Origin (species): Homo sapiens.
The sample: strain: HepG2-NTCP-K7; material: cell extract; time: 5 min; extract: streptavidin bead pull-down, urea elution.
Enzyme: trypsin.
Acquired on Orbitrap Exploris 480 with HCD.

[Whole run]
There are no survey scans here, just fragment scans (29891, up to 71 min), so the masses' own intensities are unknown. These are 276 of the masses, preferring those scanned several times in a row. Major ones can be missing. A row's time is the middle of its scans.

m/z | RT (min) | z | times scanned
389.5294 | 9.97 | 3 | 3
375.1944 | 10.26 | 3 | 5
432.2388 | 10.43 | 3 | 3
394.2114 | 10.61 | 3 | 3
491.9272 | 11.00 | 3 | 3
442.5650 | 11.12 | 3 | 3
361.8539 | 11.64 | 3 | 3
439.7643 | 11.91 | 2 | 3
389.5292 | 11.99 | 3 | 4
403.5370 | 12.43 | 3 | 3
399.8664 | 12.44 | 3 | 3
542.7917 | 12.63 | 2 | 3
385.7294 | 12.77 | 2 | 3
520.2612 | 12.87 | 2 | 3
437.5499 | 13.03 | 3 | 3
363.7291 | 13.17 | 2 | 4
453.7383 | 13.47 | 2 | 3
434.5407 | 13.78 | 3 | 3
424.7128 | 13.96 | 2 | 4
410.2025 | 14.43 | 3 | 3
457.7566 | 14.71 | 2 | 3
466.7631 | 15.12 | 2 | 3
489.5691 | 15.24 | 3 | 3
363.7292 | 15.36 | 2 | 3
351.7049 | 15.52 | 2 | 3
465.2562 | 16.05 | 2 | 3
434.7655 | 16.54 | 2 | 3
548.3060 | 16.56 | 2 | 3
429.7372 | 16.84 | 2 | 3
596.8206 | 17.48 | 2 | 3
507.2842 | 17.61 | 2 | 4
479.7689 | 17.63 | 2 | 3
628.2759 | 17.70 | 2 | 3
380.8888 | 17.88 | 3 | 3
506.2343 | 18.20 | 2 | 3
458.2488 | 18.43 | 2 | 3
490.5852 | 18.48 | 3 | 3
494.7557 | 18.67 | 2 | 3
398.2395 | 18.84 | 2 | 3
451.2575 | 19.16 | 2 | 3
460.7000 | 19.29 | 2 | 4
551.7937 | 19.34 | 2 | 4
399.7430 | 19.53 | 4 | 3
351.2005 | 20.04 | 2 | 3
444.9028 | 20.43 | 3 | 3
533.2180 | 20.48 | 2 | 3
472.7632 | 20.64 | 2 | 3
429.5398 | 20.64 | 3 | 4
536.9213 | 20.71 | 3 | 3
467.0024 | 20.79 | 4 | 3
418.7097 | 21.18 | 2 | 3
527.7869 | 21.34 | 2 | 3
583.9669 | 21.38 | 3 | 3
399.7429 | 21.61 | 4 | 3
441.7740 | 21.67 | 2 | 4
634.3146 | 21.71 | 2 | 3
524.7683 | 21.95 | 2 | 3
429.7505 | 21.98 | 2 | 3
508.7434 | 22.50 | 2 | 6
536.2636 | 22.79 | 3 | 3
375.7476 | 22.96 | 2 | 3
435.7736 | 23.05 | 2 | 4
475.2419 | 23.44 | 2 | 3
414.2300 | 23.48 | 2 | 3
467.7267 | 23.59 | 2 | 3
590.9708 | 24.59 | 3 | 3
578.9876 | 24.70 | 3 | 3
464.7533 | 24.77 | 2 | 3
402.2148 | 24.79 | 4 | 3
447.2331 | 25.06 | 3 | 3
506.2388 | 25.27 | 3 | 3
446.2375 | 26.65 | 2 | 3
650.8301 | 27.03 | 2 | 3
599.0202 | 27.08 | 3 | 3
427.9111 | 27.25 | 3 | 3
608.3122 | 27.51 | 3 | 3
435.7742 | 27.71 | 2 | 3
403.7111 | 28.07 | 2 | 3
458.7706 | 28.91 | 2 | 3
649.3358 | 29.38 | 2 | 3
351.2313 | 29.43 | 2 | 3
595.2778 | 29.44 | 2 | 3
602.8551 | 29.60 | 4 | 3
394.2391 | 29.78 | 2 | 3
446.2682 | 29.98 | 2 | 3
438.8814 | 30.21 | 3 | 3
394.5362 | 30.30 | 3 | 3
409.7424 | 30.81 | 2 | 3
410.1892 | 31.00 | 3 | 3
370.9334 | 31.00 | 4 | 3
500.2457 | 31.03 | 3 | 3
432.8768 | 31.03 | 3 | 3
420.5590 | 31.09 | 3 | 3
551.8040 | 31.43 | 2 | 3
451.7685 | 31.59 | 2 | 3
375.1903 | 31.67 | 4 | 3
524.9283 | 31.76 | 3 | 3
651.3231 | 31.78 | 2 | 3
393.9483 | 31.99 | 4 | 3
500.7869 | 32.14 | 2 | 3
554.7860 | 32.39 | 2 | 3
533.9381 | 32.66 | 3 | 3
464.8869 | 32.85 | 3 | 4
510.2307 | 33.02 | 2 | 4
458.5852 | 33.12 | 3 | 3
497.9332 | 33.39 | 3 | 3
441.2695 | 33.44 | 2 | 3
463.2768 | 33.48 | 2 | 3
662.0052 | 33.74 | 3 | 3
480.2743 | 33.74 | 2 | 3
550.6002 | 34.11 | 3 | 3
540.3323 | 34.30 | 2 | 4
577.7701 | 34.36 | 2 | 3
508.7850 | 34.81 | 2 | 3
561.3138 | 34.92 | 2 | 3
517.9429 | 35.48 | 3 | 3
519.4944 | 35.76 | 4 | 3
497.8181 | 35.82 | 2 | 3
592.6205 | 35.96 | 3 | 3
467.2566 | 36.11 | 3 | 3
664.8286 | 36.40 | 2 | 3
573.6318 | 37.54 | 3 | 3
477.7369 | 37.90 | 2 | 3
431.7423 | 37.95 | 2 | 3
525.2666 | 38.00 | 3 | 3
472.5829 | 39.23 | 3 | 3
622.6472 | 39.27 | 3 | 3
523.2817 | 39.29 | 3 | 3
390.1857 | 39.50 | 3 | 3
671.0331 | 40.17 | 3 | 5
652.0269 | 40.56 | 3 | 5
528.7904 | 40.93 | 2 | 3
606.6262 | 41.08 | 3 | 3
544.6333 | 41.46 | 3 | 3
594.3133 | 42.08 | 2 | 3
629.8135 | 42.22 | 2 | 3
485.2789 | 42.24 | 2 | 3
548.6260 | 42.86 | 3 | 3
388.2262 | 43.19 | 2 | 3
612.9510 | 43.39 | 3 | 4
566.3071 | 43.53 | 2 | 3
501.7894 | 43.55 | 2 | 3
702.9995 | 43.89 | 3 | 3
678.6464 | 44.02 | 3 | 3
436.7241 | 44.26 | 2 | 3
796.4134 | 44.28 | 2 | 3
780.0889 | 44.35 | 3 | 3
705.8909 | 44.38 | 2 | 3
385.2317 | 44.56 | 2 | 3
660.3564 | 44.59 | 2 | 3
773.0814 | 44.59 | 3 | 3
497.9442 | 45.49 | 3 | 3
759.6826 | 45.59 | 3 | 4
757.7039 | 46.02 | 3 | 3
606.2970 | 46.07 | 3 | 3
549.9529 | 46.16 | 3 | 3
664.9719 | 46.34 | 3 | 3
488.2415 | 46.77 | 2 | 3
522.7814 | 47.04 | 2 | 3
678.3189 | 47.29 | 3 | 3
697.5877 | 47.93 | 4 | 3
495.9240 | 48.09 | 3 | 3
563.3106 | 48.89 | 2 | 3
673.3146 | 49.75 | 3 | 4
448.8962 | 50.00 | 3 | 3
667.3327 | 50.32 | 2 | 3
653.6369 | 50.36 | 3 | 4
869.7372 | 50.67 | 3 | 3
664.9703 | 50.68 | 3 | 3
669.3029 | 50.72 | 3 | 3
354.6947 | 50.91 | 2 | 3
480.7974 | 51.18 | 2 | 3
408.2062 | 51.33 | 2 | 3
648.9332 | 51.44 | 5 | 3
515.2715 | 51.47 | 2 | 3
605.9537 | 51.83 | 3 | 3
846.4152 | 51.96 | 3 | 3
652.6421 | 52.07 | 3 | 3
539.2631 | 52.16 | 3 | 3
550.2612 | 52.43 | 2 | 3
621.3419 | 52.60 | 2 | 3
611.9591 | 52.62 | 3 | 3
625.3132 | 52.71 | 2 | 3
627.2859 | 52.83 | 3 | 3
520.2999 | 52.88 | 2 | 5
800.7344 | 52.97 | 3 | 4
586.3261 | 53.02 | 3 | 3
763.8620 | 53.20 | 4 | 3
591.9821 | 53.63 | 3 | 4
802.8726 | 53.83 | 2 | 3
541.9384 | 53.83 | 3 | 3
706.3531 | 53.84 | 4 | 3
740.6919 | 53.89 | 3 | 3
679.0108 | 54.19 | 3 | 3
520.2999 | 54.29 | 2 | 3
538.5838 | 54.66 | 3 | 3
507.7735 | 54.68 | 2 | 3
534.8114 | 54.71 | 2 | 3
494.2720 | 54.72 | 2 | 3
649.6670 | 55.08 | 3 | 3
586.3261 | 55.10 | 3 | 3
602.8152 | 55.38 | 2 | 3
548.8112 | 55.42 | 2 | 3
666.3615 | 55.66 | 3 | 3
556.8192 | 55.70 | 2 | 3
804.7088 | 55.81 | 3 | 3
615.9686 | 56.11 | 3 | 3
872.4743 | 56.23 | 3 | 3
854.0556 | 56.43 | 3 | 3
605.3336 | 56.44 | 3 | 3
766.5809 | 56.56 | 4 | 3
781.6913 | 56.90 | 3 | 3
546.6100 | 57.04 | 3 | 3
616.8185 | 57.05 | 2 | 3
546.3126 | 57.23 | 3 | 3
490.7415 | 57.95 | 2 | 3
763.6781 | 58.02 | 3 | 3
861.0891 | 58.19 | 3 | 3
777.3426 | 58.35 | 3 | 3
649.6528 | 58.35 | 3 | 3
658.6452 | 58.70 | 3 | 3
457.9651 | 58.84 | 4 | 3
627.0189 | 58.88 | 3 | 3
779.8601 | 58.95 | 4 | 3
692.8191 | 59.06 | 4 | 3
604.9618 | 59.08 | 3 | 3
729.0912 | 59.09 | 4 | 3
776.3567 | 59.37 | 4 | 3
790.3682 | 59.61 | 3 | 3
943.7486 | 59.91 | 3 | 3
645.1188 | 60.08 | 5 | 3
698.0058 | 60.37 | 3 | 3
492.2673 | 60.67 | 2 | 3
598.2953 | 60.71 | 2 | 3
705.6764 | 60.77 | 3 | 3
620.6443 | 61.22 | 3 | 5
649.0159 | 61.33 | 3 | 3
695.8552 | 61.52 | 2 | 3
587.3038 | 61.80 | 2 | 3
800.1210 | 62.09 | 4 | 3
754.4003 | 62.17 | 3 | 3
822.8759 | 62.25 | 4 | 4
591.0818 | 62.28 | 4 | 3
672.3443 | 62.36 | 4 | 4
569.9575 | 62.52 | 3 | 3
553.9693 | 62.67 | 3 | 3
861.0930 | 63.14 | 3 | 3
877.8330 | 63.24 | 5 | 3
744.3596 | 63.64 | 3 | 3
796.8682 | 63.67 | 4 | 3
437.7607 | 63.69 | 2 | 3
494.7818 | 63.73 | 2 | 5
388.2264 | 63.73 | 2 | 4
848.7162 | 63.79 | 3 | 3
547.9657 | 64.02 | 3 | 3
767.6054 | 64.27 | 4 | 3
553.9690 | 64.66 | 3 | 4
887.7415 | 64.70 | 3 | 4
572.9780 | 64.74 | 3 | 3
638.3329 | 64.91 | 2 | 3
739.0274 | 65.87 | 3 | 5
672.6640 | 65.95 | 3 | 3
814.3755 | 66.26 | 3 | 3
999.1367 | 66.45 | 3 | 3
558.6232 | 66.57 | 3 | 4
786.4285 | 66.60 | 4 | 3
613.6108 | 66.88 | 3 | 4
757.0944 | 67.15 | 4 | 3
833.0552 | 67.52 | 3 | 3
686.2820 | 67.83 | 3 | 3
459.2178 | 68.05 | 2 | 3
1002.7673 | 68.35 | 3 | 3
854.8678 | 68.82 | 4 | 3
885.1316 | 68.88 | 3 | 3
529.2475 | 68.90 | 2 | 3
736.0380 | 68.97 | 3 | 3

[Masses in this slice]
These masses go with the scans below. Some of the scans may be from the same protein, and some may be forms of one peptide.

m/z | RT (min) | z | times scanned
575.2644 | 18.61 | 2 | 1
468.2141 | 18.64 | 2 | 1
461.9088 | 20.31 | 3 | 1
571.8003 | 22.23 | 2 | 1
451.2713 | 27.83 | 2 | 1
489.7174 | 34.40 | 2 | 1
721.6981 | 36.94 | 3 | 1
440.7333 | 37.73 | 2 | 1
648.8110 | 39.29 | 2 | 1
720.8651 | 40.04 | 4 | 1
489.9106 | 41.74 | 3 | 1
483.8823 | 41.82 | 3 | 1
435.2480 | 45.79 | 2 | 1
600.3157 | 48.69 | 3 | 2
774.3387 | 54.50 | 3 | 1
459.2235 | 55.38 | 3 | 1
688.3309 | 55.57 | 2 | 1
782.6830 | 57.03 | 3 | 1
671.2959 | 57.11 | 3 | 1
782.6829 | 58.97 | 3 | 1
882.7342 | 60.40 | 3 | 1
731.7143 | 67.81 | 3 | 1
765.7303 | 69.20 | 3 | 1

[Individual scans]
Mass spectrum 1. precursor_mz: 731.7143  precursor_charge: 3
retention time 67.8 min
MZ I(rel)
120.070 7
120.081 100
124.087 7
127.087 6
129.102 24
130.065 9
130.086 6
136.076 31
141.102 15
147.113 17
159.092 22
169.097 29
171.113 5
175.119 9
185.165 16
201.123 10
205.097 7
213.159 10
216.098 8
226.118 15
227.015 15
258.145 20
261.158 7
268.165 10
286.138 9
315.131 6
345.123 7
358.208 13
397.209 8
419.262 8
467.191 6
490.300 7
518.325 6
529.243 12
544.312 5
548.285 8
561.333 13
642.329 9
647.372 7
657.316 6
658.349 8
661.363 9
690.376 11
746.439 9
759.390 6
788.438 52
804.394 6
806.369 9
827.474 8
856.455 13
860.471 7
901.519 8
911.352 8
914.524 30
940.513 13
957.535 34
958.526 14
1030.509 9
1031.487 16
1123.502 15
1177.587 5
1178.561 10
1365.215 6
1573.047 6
Proposed sequence: no peptide assigned

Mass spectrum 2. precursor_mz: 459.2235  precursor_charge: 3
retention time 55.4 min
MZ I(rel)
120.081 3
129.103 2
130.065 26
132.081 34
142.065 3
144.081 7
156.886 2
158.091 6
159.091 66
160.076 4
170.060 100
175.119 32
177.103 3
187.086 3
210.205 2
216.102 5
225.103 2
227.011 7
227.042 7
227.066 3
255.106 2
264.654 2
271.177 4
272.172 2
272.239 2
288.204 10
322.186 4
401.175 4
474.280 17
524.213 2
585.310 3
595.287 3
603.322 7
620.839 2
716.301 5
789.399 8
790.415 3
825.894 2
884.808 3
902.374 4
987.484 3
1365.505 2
Proposed sequence: WEDRWEWLR, firm, 99%
Peak assignments: y1-NH3 (158.091); imm(W) (159.091); y1 (175.119); y2-NH3 (271.177); y2 (288.204); internal-EDR (401.175); y3 (474.280); y4-H2O (585.310); y8(2+) (595.287); y4 (603.322); y5 (789.399); b6 (902.374)

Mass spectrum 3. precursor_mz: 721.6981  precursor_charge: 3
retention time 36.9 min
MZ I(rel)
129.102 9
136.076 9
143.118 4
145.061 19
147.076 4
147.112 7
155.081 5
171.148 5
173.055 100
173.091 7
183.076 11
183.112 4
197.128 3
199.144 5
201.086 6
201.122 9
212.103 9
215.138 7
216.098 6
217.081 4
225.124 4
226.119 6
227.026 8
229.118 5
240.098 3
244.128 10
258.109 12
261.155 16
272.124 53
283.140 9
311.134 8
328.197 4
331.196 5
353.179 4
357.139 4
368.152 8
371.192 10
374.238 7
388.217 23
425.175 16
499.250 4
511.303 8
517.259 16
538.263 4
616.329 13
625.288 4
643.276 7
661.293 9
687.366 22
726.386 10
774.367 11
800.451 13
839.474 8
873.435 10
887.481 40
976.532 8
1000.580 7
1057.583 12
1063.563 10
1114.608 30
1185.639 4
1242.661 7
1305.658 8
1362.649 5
Proposed sequence: [+43.0058]-EVVDTTGLNQSHLSQHLNK, good, 90%
Peak assignments: y1-H2O (129.102); a1 (145.061); y1 (147.112); b1 (173.055); a2 (244.128); y2 (261.155); b2 (272.124); b3-H2O (353.179); b3 (371.192); y3 (374.238); y4 (511.303); y6 (726.386); y7 (839.474); y8 (976.532); y9 (1063.563); y11 (1305.658)

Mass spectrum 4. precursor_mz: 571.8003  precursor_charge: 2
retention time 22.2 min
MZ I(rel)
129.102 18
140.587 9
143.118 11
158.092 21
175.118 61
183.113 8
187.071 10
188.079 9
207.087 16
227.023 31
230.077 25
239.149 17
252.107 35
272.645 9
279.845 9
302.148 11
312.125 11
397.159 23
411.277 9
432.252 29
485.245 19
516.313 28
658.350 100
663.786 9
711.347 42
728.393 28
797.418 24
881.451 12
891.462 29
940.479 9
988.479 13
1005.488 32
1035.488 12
Proposed sequence: [+43.0058]-GEVRPELGSR, good, 85%
Peak assignments: y1-NH3 (158.092); y1 (175.118); b2 (230.077); y3-NH3 (302.148); y4 (432.252); b4 (485.245); y6 (658.350); b6 (711.347); y7-NH3 (797.418); b8 (881.451)

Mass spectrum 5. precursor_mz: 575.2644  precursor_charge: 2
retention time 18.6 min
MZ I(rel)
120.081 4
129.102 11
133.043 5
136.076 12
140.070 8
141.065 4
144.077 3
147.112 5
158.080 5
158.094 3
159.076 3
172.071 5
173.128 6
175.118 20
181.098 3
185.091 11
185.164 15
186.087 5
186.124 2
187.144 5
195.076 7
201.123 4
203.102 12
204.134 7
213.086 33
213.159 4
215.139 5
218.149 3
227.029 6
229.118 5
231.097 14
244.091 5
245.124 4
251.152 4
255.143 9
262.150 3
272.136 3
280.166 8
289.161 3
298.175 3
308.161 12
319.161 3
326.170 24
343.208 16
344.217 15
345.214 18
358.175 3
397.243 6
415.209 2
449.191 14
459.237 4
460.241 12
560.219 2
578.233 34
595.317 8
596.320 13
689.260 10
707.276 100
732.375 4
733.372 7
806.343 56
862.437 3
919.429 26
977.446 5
Proposed sequence: ETLVEEC[+57.0215]NR, firm, 99%
Peak assignments: imm(C(cam)) (133.043); y1-NH3 (158.094); y1 (175.118); internal-LV-CO (185.164); internal-TL-CO (187.144); internal-VE-CO (201.123); a2 (203.102); b2-H2O (213.086); internal-LV (213.159); internal-TL (215.139); internal-VE (229.118); b2 (231.097); y2-NH3 (272.136); y2 (289.161); b3-H2O (326.170); y3 (449.191); y4-H2O (560.219); y4 (578.233); y5-H2O (689.260); y5 (707.276); y6 (806.343); y7 (919.429)

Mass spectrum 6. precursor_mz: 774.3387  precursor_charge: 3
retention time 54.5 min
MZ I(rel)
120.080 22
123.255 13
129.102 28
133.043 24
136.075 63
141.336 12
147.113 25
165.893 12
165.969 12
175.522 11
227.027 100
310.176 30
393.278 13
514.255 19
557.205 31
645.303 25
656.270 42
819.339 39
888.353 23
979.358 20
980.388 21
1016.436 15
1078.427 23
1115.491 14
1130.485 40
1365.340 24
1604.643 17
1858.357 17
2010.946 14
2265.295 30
Proposed sequence: SW[+31.9898]HNVYC[+57.0215]VINNQEMGFYK, good, 85%
Peak assignments: imm(F) (120.080); y1-H2O (129.102); imm(C(cam)) (133.043); imm(Y) (136.075); y1 (147.113); y2 (310.176); y4 (514.255); b4 (557.205); y5 (645.303); b5 (656.270); b6 (819.339); b7 (979.358); y8 (1016.436); b8 (1078.427); y9 (1130.485)

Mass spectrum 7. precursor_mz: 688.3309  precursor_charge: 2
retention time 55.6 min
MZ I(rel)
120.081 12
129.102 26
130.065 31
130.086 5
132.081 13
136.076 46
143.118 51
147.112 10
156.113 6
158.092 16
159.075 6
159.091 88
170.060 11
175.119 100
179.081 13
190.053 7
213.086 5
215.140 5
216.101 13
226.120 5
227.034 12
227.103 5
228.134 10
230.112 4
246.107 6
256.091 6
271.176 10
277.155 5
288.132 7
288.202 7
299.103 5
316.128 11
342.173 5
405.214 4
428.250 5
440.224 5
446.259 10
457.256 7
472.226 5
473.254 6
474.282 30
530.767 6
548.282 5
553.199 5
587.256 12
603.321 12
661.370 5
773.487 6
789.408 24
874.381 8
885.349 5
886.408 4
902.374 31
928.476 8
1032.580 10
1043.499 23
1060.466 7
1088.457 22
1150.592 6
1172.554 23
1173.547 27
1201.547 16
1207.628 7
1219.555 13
Same neutral mass as scan 2, at another charge and at about the same time. The peaks in common include scan 2's b6, y1, y2, y3, y4 and y5.
Proposed sequence: WEDRWEWLR, firm, 99%
Peak assignments: y1-NH3 (158.092); imm(W) (159.091); y1 (175.119); y2-NH3 (271.176); a2 (288.132); y2 (288.202); b2 (316.128); y3-NH3 (457.256); internal-RWE (472.226); y6(2+) (473.254); y3 (474.282); y7(2+) (530.767); b4 (587.256); y4 (603.321); y5 (789.408); a6 (874.381); b6-NH3 (885.349); b6 (902.374); y6-NH3 (928.476); y7-NH3 (1043.499); a7 (1060.466); b7 (1088.457); y8-NH3 (1172.554); a8 (1173.547); b8 (1201.547)

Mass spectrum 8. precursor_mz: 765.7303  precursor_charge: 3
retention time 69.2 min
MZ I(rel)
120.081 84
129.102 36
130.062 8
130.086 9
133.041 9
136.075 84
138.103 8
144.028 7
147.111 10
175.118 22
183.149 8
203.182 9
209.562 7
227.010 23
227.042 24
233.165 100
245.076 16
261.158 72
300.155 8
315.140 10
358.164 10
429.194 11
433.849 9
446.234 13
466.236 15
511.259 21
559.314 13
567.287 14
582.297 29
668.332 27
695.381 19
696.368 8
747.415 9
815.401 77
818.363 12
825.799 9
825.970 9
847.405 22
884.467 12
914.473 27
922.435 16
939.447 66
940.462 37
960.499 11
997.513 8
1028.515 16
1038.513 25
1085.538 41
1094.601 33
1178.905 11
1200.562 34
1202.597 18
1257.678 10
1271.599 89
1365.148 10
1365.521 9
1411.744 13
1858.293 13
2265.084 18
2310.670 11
Proposed sequence: [+43.0058]-RDPVALEDVYPIHMILENK, good, 85%
Peak assignments: y1-H2O (129.102); y1-NH3 (130.086); imm(Y) (136.075); y1 (147.111); y2 (261.158); b2 (315.140); internal-ALED (429.194); b4 (511.259); b5 (582.297); b6 (695.381); y6 (747.415); y7 (884.467); b8-NH3 (922.435); b8 (939.447); b9 (1038.513); y9 (1094.601); y10 (1257.678); b12 (1411.744)

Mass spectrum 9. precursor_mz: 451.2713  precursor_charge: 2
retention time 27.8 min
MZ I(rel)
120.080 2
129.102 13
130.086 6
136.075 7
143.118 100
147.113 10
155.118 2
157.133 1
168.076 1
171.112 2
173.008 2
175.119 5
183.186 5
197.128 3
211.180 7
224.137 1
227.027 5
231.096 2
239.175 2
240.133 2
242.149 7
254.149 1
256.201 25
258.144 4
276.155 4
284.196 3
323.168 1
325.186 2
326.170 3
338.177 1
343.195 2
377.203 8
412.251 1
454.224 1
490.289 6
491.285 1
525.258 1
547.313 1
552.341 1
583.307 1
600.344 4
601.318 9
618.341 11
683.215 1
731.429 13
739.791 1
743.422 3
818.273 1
Proposed sequence: [+57.0215]-LLQLTEK, good, 85%
Peak assignments: y1-H2O (129.102); y1-NH3 (130.086); a1 (143.118); y1 (147.113); b1 (171.112); internal-TE (231.096); internal-LQ (242.149); a2 (256.201); y2-H2O (258.144); y2 (276.155); b2 (284.196); internal-QLT-H2O (325.186); internal-QLT (343.195); y3 (377.203); b3 (412.251); y4 (490.289); y5-H2O (600.344); y5-NH3 (601.318); y5 (618.341); y6 (731.429)

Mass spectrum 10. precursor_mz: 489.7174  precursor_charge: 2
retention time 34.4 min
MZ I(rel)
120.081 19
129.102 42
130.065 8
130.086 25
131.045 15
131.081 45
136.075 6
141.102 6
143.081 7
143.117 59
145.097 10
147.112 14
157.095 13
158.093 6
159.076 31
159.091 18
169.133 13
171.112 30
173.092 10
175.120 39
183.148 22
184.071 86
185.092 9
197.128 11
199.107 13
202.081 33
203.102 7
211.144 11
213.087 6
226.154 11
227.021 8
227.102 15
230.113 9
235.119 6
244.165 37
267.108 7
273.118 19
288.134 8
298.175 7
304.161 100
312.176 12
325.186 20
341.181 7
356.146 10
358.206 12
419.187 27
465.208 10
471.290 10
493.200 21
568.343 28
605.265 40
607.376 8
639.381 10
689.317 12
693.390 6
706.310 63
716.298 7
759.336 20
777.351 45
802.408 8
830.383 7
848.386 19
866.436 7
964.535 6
Proposed sequence: [+43.0058]-SAATWDER, good, 90%
Peak assignments: b1 (131.045); internal-AA (143.081); internal-AT-CO (145.097); y1-NH3 (158.093); imm(W) (159.091); internal-AT (173.092); y1 (175.120); b2-H2O (184.071); b2 (202.081); b3 (273.118); internal-TW (288.134); y2 (304.161); y3 (419.187); y4 (605.265); y5 (706.310); y6-H2O (759.336); y6 (777.351); y7-H2O (830.383); y7 (848.386)

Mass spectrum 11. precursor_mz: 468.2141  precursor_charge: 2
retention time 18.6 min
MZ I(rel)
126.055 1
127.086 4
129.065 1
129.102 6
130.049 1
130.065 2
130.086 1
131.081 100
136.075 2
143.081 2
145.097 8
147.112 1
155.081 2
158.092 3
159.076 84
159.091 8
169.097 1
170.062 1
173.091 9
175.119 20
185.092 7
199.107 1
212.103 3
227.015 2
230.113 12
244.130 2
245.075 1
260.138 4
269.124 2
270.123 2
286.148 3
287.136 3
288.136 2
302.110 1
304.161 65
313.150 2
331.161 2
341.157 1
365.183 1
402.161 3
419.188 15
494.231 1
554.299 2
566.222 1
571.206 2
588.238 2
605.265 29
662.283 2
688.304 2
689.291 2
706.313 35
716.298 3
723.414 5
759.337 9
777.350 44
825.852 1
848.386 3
Relative to scan 10, this peptide measures about 43.01 Da lighter. Recurring here: that scan's y1, y2, y3, y4, y5, y6 and y7. Moved by the same mass: that scan's b2 to 159.076, b3 to 230.113.
Proposed sequence: SAATWDER, firm, 99%
Peak assignments: a2 (131.081); internal-AA (143.081); internal-AT-CO (145.097); internal-AT-H2O (155.081); y1-NH3 (158.092); b2 (159.076); imm(W) (159.091); internal-AT (173.091); y1 (175.119); b3-H2O (212.103); b3 (230.113); internal-AAT (244.130); internal-DE (245.075); internal-TW-CO (260.138); internal-TW-H2O (270.123); y2-H2O (286.148); y2-NH3 (287.136); internal-TW (288.136); internal-WD (302.110); y2 (304.161); b4-H2O (313.150); b4 (331.161); y3-NH3 (402.161); y3 (419.188); y4-NH3 (588.238); y4 (605.265); y5-H2O (688.304); y5-NH3 (689.291); y5 (706.313); y6-H2O (759.337); y6 (777.350); y7 (848.386)

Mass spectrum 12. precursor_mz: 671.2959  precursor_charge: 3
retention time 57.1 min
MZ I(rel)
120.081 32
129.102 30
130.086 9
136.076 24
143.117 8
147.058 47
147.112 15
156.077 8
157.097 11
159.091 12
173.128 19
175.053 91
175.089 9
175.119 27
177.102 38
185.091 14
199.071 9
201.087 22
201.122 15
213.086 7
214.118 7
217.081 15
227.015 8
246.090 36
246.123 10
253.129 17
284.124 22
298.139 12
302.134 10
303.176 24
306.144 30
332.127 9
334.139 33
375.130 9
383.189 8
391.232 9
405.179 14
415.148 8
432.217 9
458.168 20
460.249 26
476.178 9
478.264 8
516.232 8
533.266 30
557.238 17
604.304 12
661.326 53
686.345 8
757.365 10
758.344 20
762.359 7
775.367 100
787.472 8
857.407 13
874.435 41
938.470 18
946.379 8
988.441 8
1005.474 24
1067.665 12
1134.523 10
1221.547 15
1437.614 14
Proposed sequence: [+43.0058]-MAETVDTSEMVNGATEQR, good, 90%
Peak assignments: a1 (147.058); internal-TV-CO (173.128); b1 (175.053); y1 (175.119); internal-DT-H2O (199.071); internal-AE (201.087); internal-TV (201.122); internal-VN (214.118); internal-DT (217.081); b2 (246.090); internal-AET-H2O (284.124); internal-AET (302.134); y2 (303.176); b3 (375.130); y3 (432.217); b4-H2O (458.168); b4 (476.178); y4 (533.266); b5-H2O (557.238); y5 (604.304); y6 (661.326); y7-NH3 (758.344); y7 (775.367); y8-NH3 (857.407); y8 (874.435); y9-NH3 (988.441); y9 (1005.474); y10 (1134.523); y11 (1221.547); y13 (1437.614)

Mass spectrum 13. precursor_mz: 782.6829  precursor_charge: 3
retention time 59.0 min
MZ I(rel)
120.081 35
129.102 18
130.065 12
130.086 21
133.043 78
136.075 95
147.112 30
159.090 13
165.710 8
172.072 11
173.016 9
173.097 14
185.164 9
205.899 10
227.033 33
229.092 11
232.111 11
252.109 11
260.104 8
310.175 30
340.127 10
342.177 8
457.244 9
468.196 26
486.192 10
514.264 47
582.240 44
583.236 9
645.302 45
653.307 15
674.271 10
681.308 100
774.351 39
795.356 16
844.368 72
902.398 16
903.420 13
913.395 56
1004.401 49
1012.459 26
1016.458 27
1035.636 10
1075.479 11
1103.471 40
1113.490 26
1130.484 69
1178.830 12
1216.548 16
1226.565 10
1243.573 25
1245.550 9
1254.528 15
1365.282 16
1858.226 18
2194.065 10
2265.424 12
Relative to scan 6, the neutral mass is about 25.03 Da heavier. Recurring here: that scan's y1, y2, y4, y5, y8 and y9. Moved by the same mass: that scan's b4 to 582.240, b5 to 681.308, b6 to 844.368, b7 to 1004.401, b8 to 1103.471.
Proposed sequence: [+57.0215]-SWHNVYC[+57.0215]VINNQEMGFYK, tentative, 60%; SWH[+57.0215]NVYC[+57.0215]VINNQEMGFYK, speculative, 10%
Peak assignments (best match): imm(F) (120.081); y1-H2O (129.102); y1-NH3 (130.086); imm(C(cam)) (133.043); imm(Y) (136.075); y1 (147.112); imm(W) (159.090); internal-NN (229.092); internal-C[+57.0215]V-CO (232.111); internal-HN (252.109); internal-C[+57.0215]V (260.104); y2 (310.175); internal-INN (342.177); y3 (457.244); b3 (468.196); internal-NNQE (486.192); y4 (514.264); b4 (582.240); y5 (645.302); b5 (681.308); y6 (774.351); b6 (844.368); y7 (902.398); b7 (1004.401); y8 (1016.458); a8 (1075.479); b8 (1103.471); y9 (1130.484); b9 (1216.548); y10 (1243.573)

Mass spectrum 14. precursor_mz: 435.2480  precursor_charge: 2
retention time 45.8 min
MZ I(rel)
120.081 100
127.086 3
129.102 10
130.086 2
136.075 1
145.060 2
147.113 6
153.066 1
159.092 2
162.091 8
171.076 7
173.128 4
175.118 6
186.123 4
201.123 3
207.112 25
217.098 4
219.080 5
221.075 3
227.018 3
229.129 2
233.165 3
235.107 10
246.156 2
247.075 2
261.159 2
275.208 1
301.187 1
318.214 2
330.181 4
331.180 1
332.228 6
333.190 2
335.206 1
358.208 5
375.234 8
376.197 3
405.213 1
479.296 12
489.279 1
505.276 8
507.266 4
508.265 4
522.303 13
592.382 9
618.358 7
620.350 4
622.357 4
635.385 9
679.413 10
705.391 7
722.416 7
Proposed sequence: FSLFGK[+43.0058]K, good, 90%
Peak assignments: imm(F) (120.081); y1-H2O (129.102); y1-NH3 (130.086); y1 (147.113); internal-SL-CO (173.128); internal-SL (201.123); a2 (207.112); b2-H2O (217.098); internal-GK[+43.0058] (229.129); internal-LF-CO (233.165); b2 (235.107); internal-LF (261.159); y2-NH3 (301.187); y2 (318.214); b3-H2O (330.181); y3-NH3 (358.208); y3 (375.234); internal-FGK[+43.0058] (376.197); internal-SLFG (405.213); internal-LFGK[+43.0058] (489.279); y4-NH3 (505.276); y4 (522.303); y5-NH3 (618.358); y5 (635.385); y6-NH3 (705.391); y6 (722.416)

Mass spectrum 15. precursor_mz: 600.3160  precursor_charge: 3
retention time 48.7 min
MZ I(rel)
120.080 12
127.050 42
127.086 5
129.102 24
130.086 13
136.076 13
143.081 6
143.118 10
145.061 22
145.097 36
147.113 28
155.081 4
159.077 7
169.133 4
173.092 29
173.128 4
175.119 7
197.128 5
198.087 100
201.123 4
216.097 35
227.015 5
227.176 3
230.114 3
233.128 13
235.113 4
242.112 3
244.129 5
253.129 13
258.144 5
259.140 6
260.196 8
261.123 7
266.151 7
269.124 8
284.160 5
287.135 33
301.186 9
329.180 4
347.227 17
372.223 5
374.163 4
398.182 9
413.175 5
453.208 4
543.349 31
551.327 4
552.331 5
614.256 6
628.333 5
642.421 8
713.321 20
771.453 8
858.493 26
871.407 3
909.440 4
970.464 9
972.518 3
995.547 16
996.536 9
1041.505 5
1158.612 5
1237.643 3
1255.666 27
Proposed sequence: [+43.0058]-TAASGIPYHSEVPVSLK, good, 90%
Peak assignments: y1-H2O (129.102); y1-NH3 (130.086); imm(Y) (136.076); internal-AA (143.081); b1 (145.061); y1 (147.113); internal-AS (159.077); internal-VP-CO (169.133); internal-SL-CO (173.128); internal-VP (197.128); b2-H2O (198.087); internal-SL (201.123); b2 (216.097); internal-AAS (230.114); internal-PY-CO (233.128); internal-SGI (258.144); a3 (259.140); y2 (260.196); internal-PY (261.123); internal-PVS-H2O (266.151); b3-H2O (269.124); internal-PVS (284.160); b3 (287.135); internal-ASGI (329.180); y3 (347.227); b4 (374.163); internal-PYH (398.182); b5-H2O (413.175); internal-HSEV (453.208); y5 (543.349); internal-PYHSE (614.256); y11(2+) (628.333); y6 (642.421); internal-PYHSEV (713.321); y7 (771.453); y8 (858.493); y9 (995.547); y10 (1158.612); y11 (1255.666)

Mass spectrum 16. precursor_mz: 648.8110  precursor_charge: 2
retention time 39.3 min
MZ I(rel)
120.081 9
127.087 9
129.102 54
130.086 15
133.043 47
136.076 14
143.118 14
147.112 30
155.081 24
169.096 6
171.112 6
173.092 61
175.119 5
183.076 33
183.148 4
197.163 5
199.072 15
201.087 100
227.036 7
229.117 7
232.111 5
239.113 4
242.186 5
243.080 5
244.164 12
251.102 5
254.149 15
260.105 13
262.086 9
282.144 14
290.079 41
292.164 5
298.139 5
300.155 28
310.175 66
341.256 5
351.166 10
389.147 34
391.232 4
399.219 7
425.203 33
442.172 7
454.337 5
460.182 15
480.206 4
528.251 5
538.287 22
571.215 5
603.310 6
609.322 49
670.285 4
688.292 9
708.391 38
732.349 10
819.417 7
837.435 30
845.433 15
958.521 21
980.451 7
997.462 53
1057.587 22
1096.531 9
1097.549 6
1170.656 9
Proposed sequence: EAVC[+57.0215]EVALDYK, firm, 99%
Peak assignments: y1-H2O (129.102); y1-NH3 (130.086); imm(C(cam)) (133.043); imm(Y) (136.076); internal-AV-CO (143.118); y1 (147.112); internal-AV (171.112); a2 (173.092); b2-H2O (183.076); b2 (201.087); internal-EV (229.117); internal-VC[+57.0215]-CO (232.111); internal-VC[+57.0215] (260.105); internal-C[+57.0215]E-CO (262.086); b3-H2O (282.144); internal-C[+57.0215]E (290.079); y2-H2O (292.164); b3 (300.155); y2 (310.175); internal-VC[+57.0215]E (389.147); y3 (425.203); b4-H2O (442.172); b4 (460.182); y4 (538.287); b5-H2O (571.215); y5 (609.322); b6-H2O (670.285); b6 (688.292); y6 (708.391); y7-H2O (819.417); y7 (837.435); y8 (997.462); y9 (1096.531)

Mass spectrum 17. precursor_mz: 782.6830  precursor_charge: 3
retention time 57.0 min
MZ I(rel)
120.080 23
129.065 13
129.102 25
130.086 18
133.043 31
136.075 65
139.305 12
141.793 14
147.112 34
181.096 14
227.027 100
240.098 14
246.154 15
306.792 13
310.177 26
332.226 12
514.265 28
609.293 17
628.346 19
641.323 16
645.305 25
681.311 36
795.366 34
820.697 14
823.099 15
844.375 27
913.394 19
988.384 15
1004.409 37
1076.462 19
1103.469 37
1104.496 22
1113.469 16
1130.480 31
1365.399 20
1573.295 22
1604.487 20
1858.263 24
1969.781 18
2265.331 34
Proposed sequence: [+57.0215]-SWHNVYC[+57.0215]VINNQEMGFYK, tentative, 45%; SWH[+57.0215]NVYC[+57.0215]VINNQEMGFYK, speculative, 20%
Peak assignments (best match): imm(F) (120.080); y1-H2O (129.102); y1-NH3 (130.086); imm(C(cam)) (133.043); imm(Y) (136.075); y1 (147.112); y2 (310.177); y4 (514.265); y5 (645.305); b5 (681.311); b6 (844.375); b7 (1004.409); b8 (1103.469); y9-NH3 (1113.469); y9 (1130.480)

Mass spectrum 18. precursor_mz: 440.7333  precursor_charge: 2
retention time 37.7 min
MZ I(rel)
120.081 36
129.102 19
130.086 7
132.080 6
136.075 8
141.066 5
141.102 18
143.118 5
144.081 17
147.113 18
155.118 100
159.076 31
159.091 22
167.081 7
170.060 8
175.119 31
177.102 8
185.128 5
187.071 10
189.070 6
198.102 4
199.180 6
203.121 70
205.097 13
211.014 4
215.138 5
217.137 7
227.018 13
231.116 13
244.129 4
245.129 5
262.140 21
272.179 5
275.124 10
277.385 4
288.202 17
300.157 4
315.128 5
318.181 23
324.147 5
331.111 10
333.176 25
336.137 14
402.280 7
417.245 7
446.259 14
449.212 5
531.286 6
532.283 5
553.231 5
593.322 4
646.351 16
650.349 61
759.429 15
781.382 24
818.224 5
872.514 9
Proposed sequence: VMGFLADK, firm, 99%
Peak assignments: imm(F) (120.081); y1-H2O (129.102); y1-NH3 (130.086); y1 (147.113); a2 (203.121); b2 (231.116); y2-H2O (244.129); y2 (262.140); internal-LAD (300.157); internal-GFL (318.181); y3 (333.176); internal-MGF (336.137); y4 (446.259); y5 (593.322); y6 (650.349); y7 (781.382)

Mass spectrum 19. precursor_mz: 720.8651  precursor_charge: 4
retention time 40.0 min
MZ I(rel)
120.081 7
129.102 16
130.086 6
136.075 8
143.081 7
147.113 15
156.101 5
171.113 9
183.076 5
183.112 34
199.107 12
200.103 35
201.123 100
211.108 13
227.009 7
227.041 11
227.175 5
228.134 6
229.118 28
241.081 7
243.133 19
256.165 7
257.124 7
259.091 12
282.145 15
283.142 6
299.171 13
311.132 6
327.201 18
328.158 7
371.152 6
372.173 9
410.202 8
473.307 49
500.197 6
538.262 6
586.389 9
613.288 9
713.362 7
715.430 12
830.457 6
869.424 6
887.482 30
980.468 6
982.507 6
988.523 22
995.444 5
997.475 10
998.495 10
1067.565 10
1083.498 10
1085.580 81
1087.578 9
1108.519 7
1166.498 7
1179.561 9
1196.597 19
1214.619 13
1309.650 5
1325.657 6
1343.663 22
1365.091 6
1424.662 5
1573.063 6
Proposed sequence: EVAQQFTHAGQGGLIEEPTGDELPTKK, good, 90%
Peak assignments: imm(F) (120.081); y1-H2O (129.102); y1-NH3 (130.086); y1 (147.113); internal-VA (171.113); internal-PT (199.107); internal-AQ (200.103); a2 (201.123); b2-H2O (211.108); internal-LI (227.175); internal-GGL (228.134); b2 (229.118); internal-EE-H2O (241.081); internal-IE (243.133); internal-QQ (257.124); internal-EE (259.091); b3-H2O (282.145); internal-VAQ (299.171); internal-PTK (327.201); internal-AQQ (328.158); internal-PTGD (371.152); internal-IEE (372.173); b4-H2O (410.202); y4 (473.307); internal-PTGDE (500.197); b5-H2O (538.262); y5 (586.389); y6 (715.430); y7 (830.457); y8 (887.482); y9 (988.523); b9-NH3 (995.444); b19(2+) (997.475); y10-H2O (1067.565); b21(2+) (1083.498); y10 (1085.580); b11-H2O (1179.561); y11-H2O (1196.597); y11 (1214.619); y12-H2O (1325.657); y12 (1343.663)

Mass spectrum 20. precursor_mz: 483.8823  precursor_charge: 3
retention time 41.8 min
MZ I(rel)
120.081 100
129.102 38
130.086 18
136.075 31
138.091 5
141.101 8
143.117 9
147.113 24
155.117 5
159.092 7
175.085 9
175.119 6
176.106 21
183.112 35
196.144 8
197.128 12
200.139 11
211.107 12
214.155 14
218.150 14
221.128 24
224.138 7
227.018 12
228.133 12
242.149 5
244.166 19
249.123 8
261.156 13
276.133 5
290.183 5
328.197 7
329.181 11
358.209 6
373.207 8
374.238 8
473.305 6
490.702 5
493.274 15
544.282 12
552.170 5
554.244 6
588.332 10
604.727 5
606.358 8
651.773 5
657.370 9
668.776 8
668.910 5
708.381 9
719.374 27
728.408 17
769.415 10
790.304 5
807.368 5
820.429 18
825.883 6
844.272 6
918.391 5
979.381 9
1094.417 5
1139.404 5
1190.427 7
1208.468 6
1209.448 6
Proposed sequence: LNDGNEYLFQAK plus a calcium ion in place of two protons (+37.947 Da), site not determined, good, 90%
Peak assignments: imm(F) (120.081); y1-H2O (129.102); y1-NH3 (130.086); imm(Y) (136.075); y1 (147.113); a2 (200.139); b2-NH3 (211.107); y2 (218.150); b2 (228.133); y3-H2O (328.197); y3-NH3 (329.181); y4 (493.274); y9(2+) (554.244); y5 (606.358); y11(2+) (668.776); y6 (769.415); b7 (844.272); y7-H2O (918.391)

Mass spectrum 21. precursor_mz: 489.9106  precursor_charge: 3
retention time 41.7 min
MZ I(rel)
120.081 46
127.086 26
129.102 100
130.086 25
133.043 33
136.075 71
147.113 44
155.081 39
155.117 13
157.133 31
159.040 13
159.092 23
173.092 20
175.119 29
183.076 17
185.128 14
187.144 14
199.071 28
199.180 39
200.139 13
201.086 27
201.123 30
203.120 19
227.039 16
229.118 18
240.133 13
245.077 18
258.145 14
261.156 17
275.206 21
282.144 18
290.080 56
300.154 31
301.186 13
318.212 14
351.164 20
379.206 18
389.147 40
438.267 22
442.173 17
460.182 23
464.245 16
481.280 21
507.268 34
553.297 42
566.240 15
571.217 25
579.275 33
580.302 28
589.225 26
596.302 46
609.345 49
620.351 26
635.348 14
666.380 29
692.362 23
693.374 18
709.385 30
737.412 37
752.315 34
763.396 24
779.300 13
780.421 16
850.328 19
Relative to scan 16, the neutral mass is about 171.10 Da heavier. Shared peaks include scan 16's b2, b3, b4 and y1. Moved by the same mass: that scan's y2 to 481.280 (y3 here), y3 to 596.302 (y4 here), y4 to 709.385 (y5 here), y5 to 780.421 (y6 here).
Proposed sequence: EAVC[+57.0215]EVALDYK[+43.0058]K, good, 90%
Peak assignments: y1-H2O (129.102); y1-NH3 (130.086); imm(C(cam)) (133.043); imm(Y) (136.075); y1 (147.113); a2 (173.092); b2-H2O (183.076); b2 (201.086); b3-H2O (282.144); b3 (300.154); y2-NH3 (301.186); y2 (318.212); internal-VC[+57.0215]E (389.147); b4-H2O (442.173); b4 (460.182); y3-NH3 (464.245); y3 (481.280); b5-H2O (571.217); y4-NH3 (579.275); b5 (589.225); y4 (596.302); y5-NH3 (692.362); y5 (709.385); y6-NH3 (763.396); y6 (780.421)

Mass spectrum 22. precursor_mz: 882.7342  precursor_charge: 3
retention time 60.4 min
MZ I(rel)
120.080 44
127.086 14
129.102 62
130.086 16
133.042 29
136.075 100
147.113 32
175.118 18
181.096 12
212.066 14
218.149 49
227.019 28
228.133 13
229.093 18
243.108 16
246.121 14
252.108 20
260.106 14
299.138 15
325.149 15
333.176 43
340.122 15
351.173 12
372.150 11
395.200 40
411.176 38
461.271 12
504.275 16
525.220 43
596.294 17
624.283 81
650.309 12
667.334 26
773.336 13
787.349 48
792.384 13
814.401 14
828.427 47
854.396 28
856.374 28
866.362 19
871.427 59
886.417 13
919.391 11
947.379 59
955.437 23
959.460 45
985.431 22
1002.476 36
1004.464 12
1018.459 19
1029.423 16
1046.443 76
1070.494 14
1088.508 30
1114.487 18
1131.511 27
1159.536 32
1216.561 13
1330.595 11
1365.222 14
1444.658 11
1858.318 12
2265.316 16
Proposed sequence: SWHNVYC[+57.0215]VINNQEMGFYK[+43.0058]DAK, good, 90%
Peak assignments: imm(F) (120.080); y1-H2O (129.102); y1-NH3 (130.086); imm(C(cam)) (133.042); imm(Y) (136.075); y1 (147.113); y2 (218.149); internal-IN (228.133); internal-NN (229.093); internal-NQ (243.108); a2 (246.121); internal-HN (252.108); internal-C[+57.0215]V (260.106); y3 (333.176); internal-HNV (351.173); internal-NQE (372.150); b3 (411.176); y4 (504.275); b4 (525.220); a5 (596.294); b5 (624.283); y5-NH3 (650.309); y5 (667.334); b6 (787.349); y6 (814.401); y7-NH3 (854.396); y7 (871.427); a7 (919.391); b7 (947.379); y8-NH3 (985.431); y8 (1002.476); a8 (1018.459); b8-NH3 (1029.423); b8 (1046.443); y9-NH3 (1114.487); y9 (1131.511); b9 (1159.536)

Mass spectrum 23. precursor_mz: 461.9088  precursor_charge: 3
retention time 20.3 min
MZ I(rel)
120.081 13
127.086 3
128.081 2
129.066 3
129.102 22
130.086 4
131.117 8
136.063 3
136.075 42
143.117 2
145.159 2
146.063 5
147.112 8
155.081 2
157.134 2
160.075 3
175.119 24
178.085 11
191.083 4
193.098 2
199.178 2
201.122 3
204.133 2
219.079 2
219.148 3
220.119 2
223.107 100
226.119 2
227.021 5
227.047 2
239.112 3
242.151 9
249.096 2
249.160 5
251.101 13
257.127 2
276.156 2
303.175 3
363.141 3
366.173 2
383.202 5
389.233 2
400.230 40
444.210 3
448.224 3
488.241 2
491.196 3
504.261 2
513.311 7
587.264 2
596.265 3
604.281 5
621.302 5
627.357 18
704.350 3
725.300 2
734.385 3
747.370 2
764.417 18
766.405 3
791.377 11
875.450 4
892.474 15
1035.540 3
Proposed sequence: SYLQQHNIPQR, firm, 99%
Peak assignments: imm(Y) (136.075); y1 (175.119); a2 (223.107); internal-PQ (226.119); internal-LQ (242.151); b2 (251.101); y2 (303.175); y3-NH3 (383.202); y3 (400.230); y4 (513.311); y5 (627.357); y6 (764.417); y7-NH3 (875.450); y7 (892.474)

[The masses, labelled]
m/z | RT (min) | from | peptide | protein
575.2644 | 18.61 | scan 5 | ETLVEEC[+57.0215]NR | HNF1A
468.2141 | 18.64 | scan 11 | SAATWDER | SPTBN1
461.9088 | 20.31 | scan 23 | SYLQQHNIPQR | HNF1A
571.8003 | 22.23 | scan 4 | [+43.0058]-GEVRPELGSR | CAD
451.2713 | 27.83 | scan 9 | [+57.0215]-LLQLTEK | SPTBN1 (or a close relative)
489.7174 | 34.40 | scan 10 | [+43.0058]-SAATWDER | SPTBN1
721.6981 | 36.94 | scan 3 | [+43.0058]-EVVDTTGLNQSHLSQHLNK | HNF1A
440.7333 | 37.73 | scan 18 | VMGFLADK | CPSF3
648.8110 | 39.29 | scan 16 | EAVC[+57.0215]EVALDYK | SPTBN1
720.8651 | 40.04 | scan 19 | EVAQQFTHAGQGGLIEEPTGDELPTKK | HNF1A
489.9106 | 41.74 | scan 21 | EAVC[+57.0215]EVALDYK[+43.0058]K | SPTBN1
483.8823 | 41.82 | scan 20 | LNDGNEYLFQAK and a calcium ion in place of two protons (+37.947 Da), position not fixed by the fragments | SPTBN1
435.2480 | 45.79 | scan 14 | FSLFGK[+43.0058]K | SPTBN1
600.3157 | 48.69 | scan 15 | [+43.0058]-TAASGIPYHSEVPVSLK | SPTBN1
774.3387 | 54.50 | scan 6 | SW[+31.9898]HNVYC[+57.0215]VINNQEMGFYK | SPTBN1
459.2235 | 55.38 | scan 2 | WEDRWEWLR | SPTBN1
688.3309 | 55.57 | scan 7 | WEDRWEWLR | SPTBN1
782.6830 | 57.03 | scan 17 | [+57.0215]-SWHNVYC[+57.0215]VINNQEMGFYK (only a guess) | SPTBN1, if the peptide is right
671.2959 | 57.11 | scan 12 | [+43.0058]-MAETVDTSEMVNGATEQR | SPTBN1
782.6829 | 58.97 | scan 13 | [+57.0215]-SWHNVYC[+57.0215]VINNQEMGFYK (uncertain) | SPTBN1, if the peptide is right
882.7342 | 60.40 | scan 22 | SWHNVYC[+57.0215]VINNQEMGFYK[+43.0058]DAK | SPTBN1
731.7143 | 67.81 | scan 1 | unlabelled | -
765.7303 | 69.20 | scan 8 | [+43.0058]-RDPVALEDVYPIHMILENK | GTF3C1

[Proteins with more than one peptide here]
- Scans 2, 6, 7, 9, 10, 11, 12, 14, 15, 16, 20, 21 and 22: 11 peptides of Spectrin beta chain, non-erythrocytic 1 (SPTBN1, Q01082). These scans cover residues 1992-1998, 2006-2014, 2065-2072, 2141-2158, 2221-2270, 2279-2290 and 2357-2363 of its 2364 residues. 1 of the peptides could also come from a close relative. Scans 13 and 17 may belong here too.
- Scans 3, 5, 19 and 23: 4 peptides of Hepatocyte nuclear factor 1-alpha (HNF1A, P20823). These scans cover residues 121-150, 172-198 and 230-238 of its 631 residues.